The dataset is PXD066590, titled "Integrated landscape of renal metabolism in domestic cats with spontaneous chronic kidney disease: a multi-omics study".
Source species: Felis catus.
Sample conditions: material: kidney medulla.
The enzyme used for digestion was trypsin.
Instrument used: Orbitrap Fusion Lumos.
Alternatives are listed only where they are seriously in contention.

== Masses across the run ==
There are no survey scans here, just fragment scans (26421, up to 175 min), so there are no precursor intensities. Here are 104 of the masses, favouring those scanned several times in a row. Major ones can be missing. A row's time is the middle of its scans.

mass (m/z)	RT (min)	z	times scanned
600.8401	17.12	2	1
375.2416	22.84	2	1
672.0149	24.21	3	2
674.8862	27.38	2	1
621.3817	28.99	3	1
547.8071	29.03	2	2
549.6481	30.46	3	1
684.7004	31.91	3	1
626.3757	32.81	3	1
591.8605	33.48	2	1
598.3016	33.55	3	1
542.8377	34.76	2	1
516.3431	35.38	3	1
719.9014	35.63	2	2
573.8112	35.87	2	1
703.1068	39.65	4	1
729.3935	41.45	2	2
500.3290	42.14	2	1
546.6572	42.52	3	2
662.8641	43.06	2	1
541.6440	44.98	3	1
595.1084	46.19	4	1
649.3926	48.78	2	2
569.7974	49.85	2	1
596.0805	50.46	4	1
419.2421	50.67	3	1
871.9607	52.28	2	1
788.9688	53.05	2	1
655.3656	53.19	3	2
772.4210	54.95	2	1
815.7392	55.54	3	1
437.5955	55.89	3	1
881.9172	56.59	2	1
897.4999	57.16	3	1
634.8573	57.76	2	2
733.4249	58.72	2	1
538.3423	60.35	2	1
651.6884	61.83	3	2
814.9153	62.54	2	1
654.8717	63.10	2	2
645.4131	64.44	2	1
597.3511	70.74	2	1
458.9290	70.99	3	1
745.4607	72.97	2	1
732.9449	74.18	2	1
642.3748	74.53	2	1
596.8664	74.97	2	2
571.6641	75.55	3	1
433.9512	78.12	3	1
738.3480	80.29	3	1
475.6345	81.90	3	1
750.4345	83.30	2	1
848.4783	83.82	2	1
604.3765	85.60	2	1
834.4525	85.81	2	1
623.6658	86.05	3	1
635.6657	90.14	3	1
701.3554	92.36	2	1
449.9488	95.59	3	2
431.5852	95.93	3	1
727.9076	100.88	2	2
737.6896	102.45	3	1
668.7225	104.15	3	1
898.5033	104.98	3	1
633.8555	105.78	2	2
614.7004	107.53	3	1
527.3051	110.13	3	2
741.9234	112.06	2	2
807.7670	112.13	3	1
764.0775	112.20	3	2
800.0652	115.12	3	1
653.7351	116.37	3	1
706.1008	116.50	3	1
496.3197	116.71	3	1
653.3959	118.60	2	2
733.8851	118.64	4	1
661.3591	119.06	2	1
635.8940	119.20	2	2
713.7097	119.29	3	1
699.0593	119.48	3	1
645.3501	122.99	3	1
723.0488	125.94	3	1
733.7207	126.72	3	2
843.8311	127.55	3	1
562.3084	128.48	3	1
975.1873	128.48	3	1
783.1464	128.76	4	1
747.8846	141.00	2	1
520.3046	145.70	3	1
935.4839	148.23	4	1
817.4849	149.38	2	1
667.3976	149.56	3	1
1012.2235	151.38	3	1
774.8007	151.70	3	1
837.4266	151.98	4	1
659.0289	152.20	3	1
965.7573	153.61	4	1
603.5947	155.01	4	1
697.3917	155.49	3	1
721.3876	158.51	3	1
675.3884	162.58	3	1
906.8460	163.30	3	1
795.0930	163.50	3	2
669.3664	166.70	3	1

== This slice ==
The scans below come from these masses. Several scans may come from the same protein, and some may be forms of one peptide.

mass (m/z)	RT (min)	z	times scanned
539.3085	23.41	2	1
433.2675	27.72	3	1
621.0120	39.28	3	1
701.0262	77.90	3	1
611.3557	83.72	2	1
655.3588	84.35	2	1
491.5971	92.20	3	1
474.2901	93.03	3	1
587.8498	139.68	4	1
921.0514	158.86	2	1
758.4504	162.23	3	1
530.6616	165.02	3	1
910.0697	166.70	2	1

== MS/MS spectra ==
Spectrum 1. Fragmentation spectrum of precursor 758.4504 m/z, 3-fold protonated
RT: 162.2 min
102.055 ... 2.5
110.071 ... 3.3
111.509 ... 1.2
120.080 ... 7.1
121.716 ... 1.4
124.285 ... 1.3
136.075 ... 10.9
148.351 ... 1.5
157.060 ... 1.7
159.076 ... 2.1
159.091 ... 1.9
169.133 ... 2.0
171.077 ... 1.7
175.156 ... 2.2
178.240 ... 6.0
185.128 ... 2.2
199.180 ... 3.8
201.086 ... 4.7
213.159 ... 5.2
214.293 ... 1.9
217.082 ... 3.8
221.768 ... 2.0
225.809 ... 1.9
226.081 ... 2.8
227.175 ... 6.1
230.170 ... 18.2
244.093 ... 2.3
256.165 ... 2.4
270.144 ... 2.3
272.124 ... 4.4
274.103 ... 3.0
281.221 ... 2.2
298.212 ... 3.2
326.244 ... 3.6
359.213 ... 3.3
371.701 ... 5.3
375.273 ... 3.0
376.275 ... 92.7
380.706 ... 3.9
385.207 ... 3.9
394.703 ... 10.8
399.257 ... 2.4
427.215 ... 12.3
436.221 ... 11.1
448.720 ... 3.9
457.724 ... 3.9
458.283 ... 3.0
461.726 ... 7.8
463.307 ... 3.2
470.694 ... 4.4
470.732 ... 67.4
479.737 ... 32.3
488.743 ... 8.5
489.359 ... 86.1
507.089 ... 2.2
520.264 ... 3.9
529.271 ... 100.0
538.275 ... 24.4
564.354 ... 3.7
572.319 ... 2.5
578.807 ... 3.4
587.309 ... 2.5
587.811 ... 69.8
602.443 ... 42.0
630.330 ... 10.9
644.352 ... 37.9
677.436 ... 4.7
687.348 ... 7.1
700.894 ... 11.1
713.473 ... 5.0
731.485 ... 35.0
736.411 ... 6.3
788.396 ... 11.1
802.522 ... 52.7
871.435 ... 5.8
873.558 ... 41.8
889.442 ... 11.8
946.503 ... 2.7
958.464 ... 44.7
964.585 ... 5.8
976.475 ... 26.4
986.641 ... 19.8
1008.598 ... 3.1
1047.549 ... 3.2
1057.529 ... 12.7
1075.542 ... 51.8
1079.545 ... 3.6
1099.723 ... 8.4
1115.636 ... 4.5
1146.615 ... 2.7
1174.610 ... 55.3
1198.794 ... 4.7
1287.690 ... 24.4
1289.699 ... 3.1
Candidate peptides:
1. [+229.1629]-EVGDGTTSVVIIAAELLK[+229.1629] 99%
Peaks accounted for: 102.055 (imm. E), 159.076 (int(GT)), 185.128 (int(IA)), 199.180 (int(II-CO)), 201.086 (int(AE)), 213.159 (int(VI)), 227.175 (int(II)), 230.170 (tag ion), 256.165 (int(IAA)), 272.124 (int(VGD)), 274.103 (int(DGT)), 298.212 (int(IIA)), 326.244 (int(VII)), 359.213 (b1), 376.275 (y1), 385.207 (int(IAAE)), 399.257 (int(SVVI)), 458.283 (b2), 489.359 (y2), 602.443 (y3), 630.330 (b4), 687.348 (b5), 713.473 (y4-H2O), 731.485 (y4), 788.396 (b6), 802.522 (y5), 871.435 (b7-H2O), 873.558 (y6), 889.442 (b7), 958.464 (b8-H2O), 976.475 (b8), 986.641 (y7), 1047.549 (a9), 1057.529 (b9-H2O), 1075.542 (b9), 1099.723 (y8), 1146.615 (a10), 1174.610 (b10), 1198.794 (y9), 1287.690 (b11)

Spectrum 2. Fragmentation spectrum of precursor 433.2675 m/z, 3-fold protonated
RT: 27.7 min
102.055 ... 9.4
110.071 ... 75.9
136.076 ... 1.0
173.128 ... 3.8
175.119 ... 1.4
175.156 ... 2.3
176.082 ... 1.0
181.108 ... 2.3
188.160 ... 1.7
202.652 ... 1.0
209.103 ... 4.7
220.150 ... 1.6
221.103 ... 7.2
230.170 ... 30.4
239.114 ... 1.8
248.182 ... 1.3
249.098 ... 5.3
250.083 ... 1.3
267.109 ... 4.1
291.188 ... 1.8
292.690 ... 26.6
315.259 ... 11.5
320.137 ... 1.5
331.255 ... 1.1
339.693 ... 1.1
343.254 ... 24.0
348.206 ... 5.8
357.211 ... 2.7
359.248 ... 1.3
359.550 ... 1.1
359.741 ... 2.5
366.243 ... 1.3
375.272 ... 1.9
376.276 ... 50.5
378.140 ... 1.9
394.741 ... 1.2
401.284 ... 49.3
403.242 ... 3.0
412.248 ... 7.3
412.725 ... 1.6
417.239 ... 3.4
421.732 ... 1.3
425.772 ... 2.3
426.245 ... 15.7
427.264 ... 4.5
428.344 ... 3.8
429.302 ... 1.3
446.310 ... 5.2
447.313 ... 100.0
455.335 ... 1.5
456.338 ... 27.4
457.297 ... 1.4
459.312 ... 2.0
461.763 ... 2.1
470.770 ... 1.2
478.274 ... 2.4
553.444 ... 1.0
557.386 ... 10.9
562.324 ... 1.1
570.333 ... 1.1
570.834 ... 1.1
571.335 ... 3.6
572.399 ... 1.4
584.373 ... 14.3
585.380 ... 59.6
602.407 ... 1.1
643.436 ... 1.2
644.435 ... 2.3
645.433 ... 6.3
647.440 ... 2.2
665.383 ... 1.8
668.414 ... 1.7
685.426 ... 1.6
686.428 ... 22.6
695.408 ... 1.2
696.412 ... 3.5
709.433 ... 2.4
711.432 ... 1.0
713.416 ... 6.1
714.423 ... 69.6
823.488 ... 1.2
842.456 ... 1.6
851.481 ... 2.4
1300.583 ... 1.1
Candidate peptides:
1. [+229.1629]-LLEEHAK[+229.1629] 99%
Peaks accounted for: 102.055 (imm. E), 110.071 (imm. H), 181.108 (int(HA-CO)), 209.103 (int(HA)), 230.170 (tag ion), 239.114 (int(EH-CO)), 249.098 (int(EH-H2O)), 267.109 (int(EH)), 292.690 (y3 2+), 315.259 (a1), 343.254 (b1), 348.206 (y4-H2O 2+), 357.211 (y4 2+), 359.248 (y1-NH3), 376.276 (y1), 412.725 (y5-H2O 2+), 417.239 (b5-H2O 2+), 421.732 (y5 2+), 426.245 (b5 2+), 427.264 (precursor-H2O 3+), 428.344 (a2), 429.302 (y2-H2O), 447.313 (y2), 456.338 (b2), 461.763 (b6 2+), 478.274 (y6 2+), 557.386 (a3), 584.373 (y3), 585.380 (b3), 686.428 (a4), 695.408 (y4-H2O), 696.412 (b4-H2O), 713.416 (y4), 714.423 (b4), 823.488 (a5), 842.456 (y5), 851.481 (b5)

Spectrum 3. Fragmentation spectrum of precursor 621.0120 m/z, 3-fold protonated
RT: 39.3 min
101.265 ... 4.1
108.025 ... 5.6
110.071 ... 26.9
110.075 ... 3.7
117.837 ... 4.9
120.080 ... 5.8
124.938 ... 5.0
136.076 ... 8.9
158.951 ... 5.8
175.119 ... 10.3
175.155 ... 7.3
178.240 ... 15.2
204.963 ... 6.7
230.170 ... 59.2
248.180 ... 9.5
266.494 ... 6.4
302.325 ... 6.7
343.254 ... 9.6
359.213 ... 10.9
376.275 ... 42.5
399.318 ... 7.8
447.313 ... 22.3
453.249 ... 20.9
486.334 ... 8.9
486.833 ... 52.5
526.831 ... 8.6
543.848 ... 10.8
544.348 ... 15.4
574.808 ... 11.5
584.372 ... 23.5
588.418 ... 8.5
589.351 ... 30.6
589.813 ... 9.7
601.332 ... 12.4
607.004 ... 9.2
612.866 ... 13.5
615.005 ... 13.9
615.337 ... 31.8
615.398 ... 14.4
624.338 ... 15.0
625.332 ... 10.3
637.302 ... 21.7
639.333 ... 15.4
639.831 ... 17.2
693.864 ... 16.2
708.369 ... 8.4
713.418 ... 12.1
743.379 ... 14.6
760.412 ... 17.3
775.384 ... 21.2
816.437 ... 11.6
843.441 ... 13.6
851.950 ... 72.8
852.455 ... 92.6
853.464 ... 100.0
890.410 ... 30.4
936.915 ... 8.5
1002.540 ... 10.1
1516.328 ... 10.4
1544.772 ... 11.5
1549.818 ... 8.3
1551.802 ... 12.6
Against scan 2, this peptide measures about 563.23 Da heavier. Recurring here: scan 2's y1, y2, y3 and y4. Shifted by that mass, divided by the ion's charge: that scan's b6 2+ to 743.379 (b10 2+ here).
Candidate peptides:
1. [+229.1629]-EYDRLLEEHAK[+229.1629] 99%
Peaks accounted for: 110.071 (imm. H), 136.076 (imm. Y), 230.170 (tag ion), 359.213 (b1), 376.275 (y1), 447.313 (y2), 574.808 (b7 2+), 584.372 (y3), 612.866 (y8 2+), 615.005 (precursor-H2O 3+), 615.337 (precursor-NH3 3+), 637.302 (b3), 639.333 (b8 2+), 639.831 (b8 2+ 13C), 713.418 (y4), 743.379 (b10 2+), 1002.540 (b6-NH3)

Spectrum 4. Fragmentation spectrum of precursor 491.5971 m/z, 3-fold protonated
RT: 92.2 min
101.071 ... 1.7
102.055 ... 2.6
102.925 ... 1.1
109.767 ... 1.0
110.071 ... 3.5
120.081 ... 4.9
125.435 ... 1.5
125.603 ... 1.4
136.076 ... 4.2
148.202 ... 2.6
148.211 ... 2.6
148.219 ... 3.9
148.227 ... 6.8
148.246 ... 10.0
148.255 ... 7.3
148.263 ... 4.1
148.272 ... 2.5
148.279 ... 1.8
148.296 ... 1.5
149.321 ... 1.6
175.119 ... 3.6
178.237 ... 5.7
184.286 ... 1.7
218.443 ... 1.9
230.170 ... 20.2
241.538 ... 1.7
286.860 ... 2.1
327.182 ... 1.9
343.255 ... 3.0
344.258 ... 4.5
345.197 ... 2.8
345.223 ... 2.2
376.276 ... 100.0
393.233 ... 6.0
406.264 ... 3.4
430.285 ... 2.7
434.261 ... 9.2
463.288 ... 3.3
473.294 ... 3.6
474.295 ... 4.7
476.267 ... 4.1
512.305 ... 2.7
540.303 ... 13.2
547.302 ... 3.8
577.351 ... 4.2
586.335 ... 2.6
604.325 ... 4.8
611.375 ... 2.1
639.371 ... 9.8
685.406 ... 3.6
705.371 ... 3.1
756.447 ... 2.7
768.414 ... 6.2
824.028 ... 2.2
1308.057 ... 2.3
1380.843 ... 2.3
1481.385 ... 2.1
Candidate peptides:
1. [+229.1629]-YFVETGAMAVR 99%
Peaks accounted for: 102.055 (imm. E), 120.081 (imm. F), 136.076 (imm. Y), 175.119 (y1), 230.170 (tag ion), 345.223 (y3), 393.233 (b1), 476.267 (y4), 512.305 (a2), 540.303 (b2), 547.302 (y5), 604.325 (y6), 611.375 (a3), 639.371 (b3), 705.371 (y7), 768.414 (b4)

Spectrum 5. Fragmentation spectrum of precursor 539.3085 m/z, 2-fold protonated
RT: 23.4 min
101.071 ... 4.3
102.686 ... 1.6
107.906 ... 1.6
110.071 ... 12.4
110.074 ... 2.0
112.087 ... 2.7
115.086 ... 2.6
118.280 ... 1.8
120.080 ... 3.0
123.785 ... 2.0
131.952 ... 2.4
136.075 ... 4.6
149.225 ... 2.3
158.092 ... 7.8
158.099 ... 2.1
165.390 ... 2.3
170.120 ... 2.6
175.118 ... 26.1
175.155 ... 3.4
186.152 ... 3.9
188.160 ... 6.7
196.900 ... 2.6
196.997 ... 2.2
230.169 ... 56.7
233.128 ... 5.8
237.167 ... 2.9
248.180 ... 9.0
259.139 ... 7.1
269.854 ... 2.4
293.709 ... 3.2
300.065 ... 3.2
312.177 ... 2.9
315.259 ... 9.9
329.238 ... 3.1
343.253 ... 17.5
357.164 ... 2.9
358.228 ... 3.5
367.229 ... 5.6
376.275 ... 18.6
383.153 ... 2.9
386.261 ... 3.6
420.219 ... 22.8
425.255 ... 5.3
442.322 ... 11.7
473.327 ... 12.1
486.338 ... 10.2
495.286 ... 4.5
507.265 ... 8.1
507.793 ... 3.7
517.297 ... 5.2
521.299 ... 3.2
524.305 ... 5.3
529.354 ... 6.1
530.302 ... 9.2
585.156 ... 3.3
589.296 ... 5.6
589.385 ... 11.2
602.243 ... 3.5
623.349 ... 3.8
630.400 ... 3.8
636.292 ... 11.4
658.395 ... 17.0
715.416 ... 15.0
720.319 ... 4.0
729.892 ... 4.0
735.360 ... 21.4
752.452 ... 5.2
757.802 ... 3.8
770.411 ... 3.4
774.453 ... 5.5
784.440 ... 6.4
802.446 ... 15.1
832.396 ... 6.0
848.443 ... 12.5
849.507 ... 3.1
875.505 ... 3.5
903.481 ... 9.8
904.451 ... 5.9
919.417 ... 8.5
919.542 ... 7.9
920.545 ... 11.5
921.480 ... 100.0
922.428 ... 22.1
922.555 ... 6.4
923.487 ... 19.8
Candidate peptides:
1. [+229.1629]-LVSEGSTR 99%
Peaks accounted for: 112.087 (imm. R-NH3), 158.092 (y1-NH3), 175.118 (y1), 230.169 (tag ion), 259.139 (y2-NH3), 315.259 (a1), 343.253 (b1), 420.219 (y4), 442.322 (b2), 529.354 (b3), 530.302 (precursor-H2O 2+), 630.400 (a4), 636.292 (y6), 658.395 (b4), 715.416 (b5), 735.360 (y7), 774.453 (a6), 784.440 (b6-H2O), 802.446 (b6)

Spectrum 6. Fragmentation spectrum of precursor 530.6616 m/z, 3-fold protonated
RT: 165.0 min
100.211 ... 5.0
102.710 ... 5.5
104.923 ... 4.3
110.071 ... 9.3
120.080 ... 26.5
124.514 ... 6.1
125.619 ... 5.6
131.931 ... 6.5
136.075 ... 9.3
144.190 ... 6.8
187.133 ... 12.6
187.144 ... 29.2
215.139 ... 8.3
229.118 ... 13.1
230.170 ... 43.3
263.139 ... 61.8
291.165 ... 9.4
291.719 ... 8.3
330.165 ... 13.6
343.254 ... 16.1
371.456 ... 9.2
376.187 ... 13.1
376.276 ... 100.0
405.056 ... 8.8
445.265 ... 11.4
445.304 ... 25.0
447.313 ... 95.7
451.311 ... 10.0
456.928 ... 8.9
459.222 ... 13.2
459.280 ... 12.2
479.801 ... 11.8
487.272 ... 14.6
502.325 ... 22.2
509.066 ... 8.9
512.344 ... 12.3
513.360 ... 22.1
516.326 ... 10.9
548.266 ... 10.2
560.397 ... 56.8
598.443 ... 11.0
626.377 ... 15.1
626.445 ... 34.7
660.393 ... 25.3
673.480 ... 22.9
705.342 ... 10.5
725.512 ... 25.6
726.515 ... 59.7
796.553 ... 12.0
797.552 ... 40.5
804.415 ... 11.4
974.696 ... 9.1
Candidate peptides:
1. TLDFIDVLLLAK[+229.1629] 99%
Peaks accounted for: 120.080 (imm. F), 187.144 (a2), 215.139 (b2), 230.170 (tag ion), 330.165 (b3), 376.187 (int(LDF)), 376.276 (y1), 447.313 (y2), 459.222 (b4-H2O), 560.397 (y3), 673.480 (y4), 705.342 (b6), 804.415 (b7)

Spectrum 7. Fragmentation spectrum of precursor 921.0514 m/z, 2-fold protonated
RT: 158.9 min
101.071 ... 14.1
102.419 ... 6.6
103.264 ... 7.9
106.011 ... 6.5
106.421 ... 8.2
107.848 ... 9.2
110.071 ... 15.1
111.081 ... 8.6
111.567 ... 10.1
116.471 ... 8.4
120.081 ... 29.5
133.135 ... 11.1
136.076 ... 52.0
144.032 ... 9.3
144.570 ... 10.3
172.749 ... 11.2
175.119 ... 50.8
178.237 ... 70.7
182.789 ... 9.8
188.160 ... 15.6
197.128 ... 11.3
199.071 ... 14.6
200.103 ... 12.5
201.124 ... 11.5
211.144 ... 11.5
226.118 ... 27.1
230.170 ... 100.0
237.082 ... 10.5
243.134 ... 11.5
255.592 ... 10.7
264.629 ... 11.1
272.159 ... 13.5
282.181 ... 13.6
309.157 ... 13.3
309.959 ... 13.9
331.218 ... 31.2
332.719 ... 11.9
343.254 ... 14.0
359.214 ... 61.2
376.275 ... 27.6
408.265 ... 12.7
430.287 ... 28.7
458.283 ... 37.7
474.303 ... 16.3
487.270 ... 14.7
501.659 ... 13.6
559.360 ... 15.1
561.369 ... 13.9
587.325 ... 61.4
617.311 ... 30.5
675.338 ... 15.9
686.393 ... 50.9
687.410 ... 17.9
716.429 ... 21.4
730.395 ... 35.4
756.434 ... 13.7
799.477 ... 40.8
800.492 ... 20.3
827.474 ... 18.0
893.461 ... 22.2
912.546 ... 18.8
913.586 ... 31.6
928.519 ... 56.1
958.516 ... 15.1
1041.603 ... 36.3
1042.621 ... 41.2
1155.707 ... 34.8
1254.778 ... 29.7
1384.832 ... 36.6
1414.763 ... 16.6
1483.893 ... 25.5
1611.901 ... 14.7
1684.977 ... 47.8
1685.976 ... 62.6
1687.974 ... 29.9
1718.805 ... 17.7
Candidate peptides:
1. [+229.1629]-EVEVLEIIQATVIR 99%
Peaks accounted for: 101.071 (imm. Q), 175.119 (y1), 230.170 (tag ion), 272.159 (int(ATV)), 331.218 (a1), 359.214 (b1), 430.287 (a2), 458.283 (b2), 559.360 (y5), 587.325 (b3), 686.393 (b4), 687.410 (y6), 799.477 (b5), 800.492 (y7), 912.546 (precursor-NH3 2+), 913.586 (y8), 928.519 (b6), 1041.603 (b7), 1042.621 (y9), 1155.707 (y10), 1254.778 (y11)

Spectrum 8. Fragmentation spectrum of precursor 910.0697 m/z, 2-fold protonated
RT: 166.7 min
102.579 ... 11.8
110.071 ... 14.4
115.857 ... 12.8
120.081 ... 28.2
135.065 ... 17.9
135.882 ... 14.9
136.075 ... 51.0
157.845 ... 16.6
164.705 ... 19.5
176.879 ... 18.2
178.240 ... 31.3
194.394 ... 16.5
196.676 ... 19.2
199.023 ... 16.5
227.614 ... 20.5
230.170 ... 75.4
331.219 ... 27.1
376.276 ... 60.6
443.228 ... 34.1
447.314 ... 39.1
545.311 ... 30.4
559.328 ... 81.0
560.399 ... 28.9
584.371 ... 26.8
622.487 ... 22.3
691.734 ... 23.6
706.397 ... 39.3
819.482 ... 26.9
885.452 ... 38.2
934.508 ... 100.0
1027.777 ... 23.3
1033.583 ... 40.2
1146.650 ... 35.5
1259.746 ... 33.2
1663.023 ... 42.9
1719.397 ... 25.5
Against scan 6, this peptide measures about 229.16 Da heavier. Recurring here: scan 6's y1, y2 and y3. Shifted by that mass: that scan's b3 to 559.328, b6 to 934.508, b7 to 1033.583.
Candidate peptides:
1. [+229.1629]-TLDFIDVLLLAK[+229.1629] 99%
Peaks accounted for: 120.081 (imm. F), 230.170 (tag ion), 331.219 (b1), 376.276 (y1), 447.314 (y2), 559.328 (b3), 560.399 (y3), 706.397 (b4), 819.482 (b5), 934.508 (b6), 1033.583 (b7), 1146.650 (b8), 1259.746 (b9)

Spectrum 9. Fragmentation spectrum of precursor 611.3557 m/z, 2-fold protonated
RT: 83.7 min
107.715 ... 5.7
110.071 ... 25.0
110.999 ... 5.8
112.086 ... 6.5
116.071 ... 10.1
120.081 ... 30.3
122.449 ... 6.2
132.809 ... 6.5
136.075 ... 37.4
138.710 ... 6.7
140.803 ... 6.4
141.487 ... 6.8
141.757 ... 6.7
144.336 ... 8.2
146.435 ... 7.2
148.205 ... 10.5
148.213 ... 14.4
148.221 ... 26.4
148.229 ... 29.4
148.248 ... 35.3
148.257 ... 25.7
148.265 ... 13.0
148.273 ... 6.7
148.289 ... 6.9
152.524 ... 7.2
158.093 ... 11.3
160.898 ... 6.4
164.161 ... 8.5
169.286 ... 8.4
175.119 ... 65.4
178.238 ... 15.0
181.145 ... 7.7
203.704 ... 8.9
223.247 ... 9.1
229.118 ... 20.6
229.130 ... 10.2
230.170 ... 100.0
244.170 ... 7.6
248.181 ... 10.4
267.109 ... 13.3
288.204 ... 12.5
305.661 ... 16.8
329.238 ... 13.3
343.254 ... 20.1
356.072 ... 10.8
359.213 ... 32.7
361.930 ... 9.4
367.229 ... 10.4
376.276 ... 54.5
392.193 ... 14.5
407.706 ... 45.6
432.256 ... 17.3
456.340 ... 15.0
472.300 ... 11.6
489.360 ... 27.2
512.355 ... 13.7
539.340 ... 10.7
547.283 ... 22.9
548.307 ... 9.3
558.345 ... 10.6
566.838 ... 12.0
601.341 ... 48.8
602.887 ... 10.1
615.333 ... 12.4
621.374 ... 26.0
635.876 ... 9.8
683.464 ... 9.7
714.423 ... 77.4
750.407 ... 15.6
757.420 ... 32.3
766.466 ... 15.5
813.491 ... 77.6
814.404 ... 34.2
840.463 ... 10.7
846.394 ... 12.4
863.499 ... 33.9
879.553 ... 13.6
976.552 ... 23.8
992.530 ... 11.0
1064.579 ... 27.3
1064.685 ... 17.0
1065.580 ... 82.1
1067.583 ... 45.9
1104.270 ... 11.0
Candidate peptides:
1. [+229.1629]-ELELVYAR 99%
Peaks accounted for: 112.086 (imm. R-NH3), 136.075 (imm. Y), 158.093 (y1-NH3), 175.119 (y1), 229.130 (y2-NH3), 230.170 (tag ion), 359.213 (b1), 392.193 (y3-NH3), 432.256 (y7 2+), 472.300 (b2), 601.341 (b3), 621.374 (y5), 714.423 (b4), 750.407 (y6), 813.491 (b5), 863.499 (y7), 976.552 (b6)

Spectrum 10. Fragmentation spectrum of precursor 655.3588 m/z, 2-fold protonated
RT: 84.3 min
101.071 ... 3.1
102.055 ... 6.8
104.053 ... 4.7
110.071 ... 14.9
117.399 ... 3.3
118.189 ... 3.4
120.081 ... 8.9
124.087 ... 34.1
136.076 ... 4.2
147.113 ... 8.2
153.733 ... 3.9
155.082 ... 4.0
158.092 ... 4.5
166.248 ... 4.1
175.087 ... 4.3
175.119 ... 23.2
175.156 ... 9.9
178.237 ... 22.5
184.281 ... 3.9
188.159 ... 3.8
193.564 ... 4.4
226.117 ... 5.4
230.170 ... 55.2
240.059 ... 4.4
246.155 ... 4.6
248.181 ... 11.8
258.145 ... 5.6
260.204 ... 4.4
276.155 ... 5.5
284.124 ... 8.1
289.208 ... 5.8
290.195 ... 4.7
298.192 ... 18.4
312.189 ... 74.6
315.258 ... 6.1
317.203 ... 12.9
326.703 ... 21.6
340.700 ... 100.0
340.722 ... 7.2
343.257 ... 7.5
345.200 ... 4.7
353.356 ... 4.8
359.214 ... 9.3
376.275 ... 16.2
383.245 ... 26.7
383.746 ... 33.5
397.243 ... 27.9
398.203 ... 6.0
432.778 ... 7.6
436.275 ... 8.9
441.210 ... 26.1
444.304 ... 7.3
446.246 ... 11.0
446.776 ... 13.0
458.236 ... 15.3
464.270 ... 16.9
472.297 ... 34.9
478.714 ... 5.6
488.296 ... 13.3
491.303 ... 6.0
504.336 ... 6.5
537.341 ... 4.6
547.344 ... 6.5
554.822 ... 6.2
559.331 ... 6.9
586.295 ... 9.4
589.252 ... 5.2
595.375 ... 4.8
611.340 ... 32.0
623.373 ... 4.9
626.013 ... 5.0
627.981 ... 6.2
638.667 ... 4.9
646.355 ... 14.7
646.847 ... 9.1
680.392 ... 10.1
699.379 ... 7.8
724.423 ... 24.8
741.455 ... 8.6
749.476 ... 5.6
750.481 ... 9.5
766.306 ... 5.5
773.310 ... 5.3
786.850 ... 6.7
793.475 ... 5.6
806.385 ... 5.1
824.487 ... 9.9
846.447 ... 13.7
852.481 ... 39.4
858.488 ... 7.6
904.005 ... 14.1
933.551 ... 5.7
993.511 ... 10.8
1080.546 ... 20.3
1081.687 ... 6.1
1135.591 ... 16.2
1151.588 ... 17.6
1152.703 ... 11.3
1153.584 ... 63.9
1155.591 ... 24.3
Candidate peptides:
1. [+229.1629]-SFFLQPGER 99%
Peaks accounted for: 101.071 (imm. Q), 102.055 (imm. E), 120.081 (imm. F), 158.092 (y1-NH3), 175.119 (y1), 230.170 (tag ion), 284.124 (int(PGE)), 289.208 (a1), 317.203 (b1), 436.275 (a2), 441.210 (y4-NH3), 458.236 (y4), 464.270 (b2), 586.295 (y5), 611.340 (b3), 646.355 (precursor-H2O 2+), 646.847 (precursor-NH3 2+), 699.379 (y6), 724.423 (b4), 824.487 (a5), 846.447 (y7), 852.481 (b5), 993.511 (y8), 1135.591 (b8)

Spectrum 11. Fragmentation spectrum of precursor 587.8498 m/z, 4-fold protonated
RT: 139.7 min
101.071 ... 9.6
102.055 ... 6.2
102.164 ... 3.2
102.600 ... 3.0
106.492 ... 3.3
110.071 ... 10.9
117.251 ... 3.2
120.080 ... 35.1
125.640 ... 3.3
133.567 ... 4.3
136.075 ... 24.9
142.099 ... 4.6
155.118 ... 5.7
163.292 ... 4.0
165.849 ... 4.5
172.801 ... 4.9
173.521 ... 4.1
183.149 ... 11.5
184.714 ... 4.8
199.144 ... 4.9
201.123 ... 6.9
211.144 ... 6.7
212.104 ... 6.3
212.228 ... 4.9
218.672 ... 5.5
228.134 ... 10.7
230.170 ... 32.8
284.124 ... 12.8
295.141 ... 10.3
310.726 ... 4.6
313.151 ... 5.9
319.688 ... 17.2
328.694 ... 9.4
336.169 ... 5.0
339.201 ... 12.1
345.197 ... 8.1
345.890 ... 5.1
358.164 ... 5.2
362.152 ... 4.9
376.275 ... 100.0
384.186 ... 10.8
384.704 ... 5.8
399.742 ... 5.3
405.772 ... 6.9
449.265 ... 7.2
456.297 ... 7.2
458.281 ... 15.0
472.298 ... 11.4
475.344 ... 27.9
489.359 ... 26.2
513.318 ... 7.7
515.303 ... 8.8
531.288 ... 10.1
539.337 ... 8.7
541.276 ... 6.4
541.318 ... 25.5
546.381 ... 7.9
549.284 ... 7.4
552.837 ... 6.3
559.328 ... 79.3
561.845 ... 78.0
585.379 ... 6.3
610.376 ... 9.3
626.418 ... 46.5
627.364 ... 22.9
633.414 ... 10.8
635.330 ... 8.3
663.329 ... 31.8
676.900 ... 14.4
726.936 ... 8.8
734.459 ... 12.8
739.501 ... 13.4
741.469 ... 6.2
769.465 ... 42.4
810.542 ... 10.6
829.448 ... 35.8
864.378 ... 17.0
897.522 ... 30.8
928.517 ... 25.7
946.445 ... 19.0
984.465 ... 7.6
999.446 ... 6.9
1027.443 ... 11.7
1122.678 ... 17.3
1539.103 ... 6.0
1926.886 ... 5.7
Candidate peptides:
1. [+229.1629]-DITPLQVVMPNTALHLK[+229.1629] 99%
Peaks accounted for: 101.071 (imm. Q), 110.071 (imm. H), 183.149 (int(PL-CO)), 199.144 (int(VV)), 211.144 (int(PL)), 212.104 (int(PN)), 228.134 (int(QV)), 230.170 (tag ion), 295.141 (int(PNT-H2O)), 313.151 (int(PNT)), 339.201 (int(PLQ)), 345.197 (b1), 376.275 (y1), 384.186 (int(PNTA)), 405.772 (y5 2+), 456.297 (y6 2+), 458.281 (b2), 489.359 (y2), 513.318 (y7 2+), 541.318 (b3-H2O), 552.837 (y8-H2O 2+), 559.328 (b3), 561.845 (y8 2+), 626.418 (y3), 627.364 (y9 2+), 676.900 (y10 2+), 739.501 (y4), 741.469 (a5), 769.465 (b5), 810.542 (y5), 897.522 (b6), 1122.678 (y8)

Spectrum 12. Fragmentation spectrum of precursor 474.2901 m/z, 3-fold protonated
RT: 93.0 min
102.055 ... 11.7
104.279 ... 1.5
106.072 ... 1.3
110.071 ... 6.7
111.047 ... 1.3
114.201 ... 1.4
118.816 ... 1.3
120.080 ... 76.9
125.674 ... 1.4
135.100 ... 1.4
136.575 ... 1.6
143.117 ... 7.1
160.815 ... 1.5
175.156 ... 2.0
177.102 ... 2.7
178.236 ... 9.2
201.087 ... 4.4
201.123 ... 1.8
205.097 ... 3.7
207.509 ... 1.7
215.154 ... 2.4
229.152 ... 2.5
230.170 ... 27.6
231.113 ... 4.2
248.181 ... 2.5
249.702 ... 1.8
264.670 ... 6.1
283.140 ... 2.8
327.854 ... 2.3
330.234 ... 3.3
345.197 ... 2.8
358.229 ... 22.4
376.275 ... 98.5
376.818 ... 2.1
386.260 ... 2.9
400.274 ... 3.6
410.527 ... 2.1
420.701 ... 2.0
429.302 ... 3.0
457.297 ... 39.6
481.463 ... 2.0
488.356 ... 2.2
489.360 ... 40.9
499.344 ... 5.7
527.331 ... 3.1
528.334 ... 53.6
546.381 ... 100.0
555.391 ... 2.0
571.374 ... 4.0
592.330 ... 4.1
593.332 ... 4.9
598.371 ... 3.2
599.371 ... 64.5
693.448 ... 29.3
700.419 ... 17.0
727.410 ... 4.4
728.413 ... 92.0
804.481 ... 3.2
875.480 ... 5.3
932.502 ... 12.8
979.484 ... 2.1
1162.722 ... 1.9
Candidate peptides:
1. [+229.1629]-QVAAEFGLK[+229.1629] 99%
Peaks accounted for: 102.055 (imm. E), 120.080 (imm. F), 177.102 (int(FG-CO)), 201.087 (int(AE)), 205.097 (int(FG)), 230.170 (tag ion), 330.234 (a1), 358.229 (b1), 376.275 (y1), 429.302 (a2), 457.297 (b2), 489.360 (y2), 528.334 (b3), 546.381 (y3), 571.374 (a4), 599.371 (b4), 693.448 (y4), 700.419 (a5), 728.413 (b5), 804.481 (y5-H2O), 875.480 (b6), 932.502 (b7)

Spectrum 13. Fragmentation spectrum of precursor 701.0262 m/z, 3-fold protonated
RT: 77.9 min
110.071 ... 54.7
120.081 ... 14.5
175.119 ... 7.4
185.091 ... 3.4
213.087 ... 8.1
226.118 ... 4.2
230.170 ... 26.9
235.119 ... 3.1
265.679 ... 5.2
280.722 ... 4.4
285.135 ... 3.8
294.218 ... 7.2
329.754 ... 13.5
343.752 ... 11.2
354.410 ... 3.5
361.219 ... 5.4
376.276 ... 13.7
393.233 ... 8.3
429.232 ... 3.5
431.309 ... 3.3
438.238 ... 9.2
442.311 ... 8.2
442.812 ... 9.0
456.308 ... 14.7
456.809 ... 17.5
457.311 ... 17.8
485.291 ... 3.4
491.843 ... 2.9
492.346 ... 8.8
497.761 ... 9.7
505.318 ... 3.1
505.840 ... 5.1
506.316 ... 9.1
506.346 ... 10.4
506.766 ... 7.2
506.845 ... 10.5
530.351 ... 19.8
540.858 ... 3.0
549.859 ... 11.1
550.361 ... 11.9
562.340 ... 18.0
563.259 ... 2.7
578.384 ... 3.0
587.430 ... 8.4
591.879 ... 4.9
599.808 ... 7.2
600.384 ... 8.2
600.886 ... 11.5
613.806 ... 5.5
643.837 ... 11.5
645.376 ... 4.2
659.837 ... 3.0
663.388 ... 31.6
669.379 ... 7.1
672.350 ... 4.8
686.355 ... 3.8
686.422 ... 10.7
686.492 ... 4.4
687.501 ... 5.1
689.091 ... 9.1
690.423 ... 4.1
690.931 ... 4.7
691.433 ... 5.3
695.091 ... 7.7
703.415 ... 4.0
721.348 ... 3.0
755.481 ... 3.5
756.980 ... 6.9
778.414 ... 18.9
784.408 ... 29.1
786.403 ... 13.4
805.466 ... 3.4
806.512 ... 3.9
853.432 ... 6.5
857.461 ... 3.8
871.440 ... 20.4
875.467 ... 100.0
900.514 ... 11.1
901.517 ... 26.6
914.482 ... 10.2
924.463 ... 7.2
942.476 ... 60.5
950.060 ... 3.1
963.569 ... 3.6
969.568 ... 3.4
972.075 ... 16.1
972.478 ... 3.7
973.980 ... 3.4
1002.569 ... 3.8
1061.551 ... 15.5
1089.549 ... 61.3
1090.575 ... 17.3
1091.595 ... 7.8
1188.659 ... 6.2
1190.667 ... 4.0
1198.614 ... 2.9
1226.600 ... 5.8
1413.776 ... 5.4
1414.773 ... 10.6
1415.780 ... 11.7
Candidate peptides:
1. [+229.1629]-YIYDSAFHPDTGEK[+229.1629] 99%
Peaks accounted for: 110.071 (imm. H), 120.081 (imm. F), 185.091 (int(PD-CO)), 213.087 (int(PD)), 230.170 (tag ion), 235.119 (int(HP)), 285.135 (int(FH)), 376.276 (y1), 393.233 (b1), 429.232 (y6-H2O 2+), 438.238 (y6 2+), 497.761 (y7-H2O 2+), 505.318 (y2), 506.316 (b2), 506.766 (y7 2+), 562.340 (y3), 613.806 (b8 2+), 645.376 (y4-H2O), 663.388 (y4), 669.379 (b3), 778.414 (y5), 784.408 (b4), 853.432 (b5-H2O), 857.461 (y6-H2O), 871.440 (b5), 875.467 (y6), 914.482 (a6), 924.463 (b6-H2O), 942.476 (b6), 1061.551 (a7), 1089.549 (b7), 1198.614 (a8), 1226.600 (b8)

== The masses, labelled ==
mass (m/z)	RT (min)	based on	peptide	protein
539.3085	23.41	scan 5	[+229.1629]-LVSEGSTR	CYP4F3
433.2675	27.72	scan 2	[+229.1629]-LLEEHAK[+229.1629]	BCAP31
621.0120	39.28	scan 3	[+229.1629]-EYDRLLEEHAK[+229.1629]	BCAP31
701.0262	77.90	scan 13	[+229.1629]-YIYDSAFHPDTGEK[+229.1629]	SFXN1
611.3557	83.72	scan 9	[+229.1629]-ELELVYAR	MVP
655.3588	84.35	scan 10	[+229.1629]-SFFLQPGER	MVP
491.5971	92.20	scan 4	[+229.1629]-YFVETGAMAVR	TCP1
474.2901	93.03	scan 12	[+229.1629]-QVAAEFGLK[+229.1629]	CTH
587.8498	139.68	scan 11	[+229.1629]-DITPLQVVMPNTALHLK[+229.1629]	MVP
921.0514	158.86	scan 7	[+229.1629]-EVEVLEIIQATVIR	MVP
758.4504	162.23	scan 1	[+229.1629]-EVGDGTTSVVIIAAELLK[+229.1629]	TCP1
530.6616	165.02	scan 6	TLDFIDVLLLAK[+229.1629]	a variant or close relative of CYP4F3
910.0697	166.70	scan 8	[+229.1629]-TLDFIDVLLLAK[+229.1629]	a variant or close relative of CYP4F3

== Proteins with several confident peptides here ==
- Scans 1 and 4: 2 peptides of T-complex protein 1 subunit alpha (TCP1, A0ABI7Z4U7). These scans cover residues 85-102 and 313-323 of its 570 residues.
- Scans 2 and 3: 2 peptides of B-cell receptor-associated protein (BCAP31, A0ABI7VTQ7). These scans cover residues 339-349 of its 363 residues.
- Scans 5, 6 and 8: 2 peptides of Cytochrome P450 family 4 subfamily F member 3 (CYP4F3, A0ABI8AG90) or of its close relatives.
- Scans 7, 9, 10 and 11: 4 peptides of Major vault protein (MVP, A0ABI7ZBV4). These scans cover residues 108-124, 156-169, 307-315 and 767-774 of its 890 residues.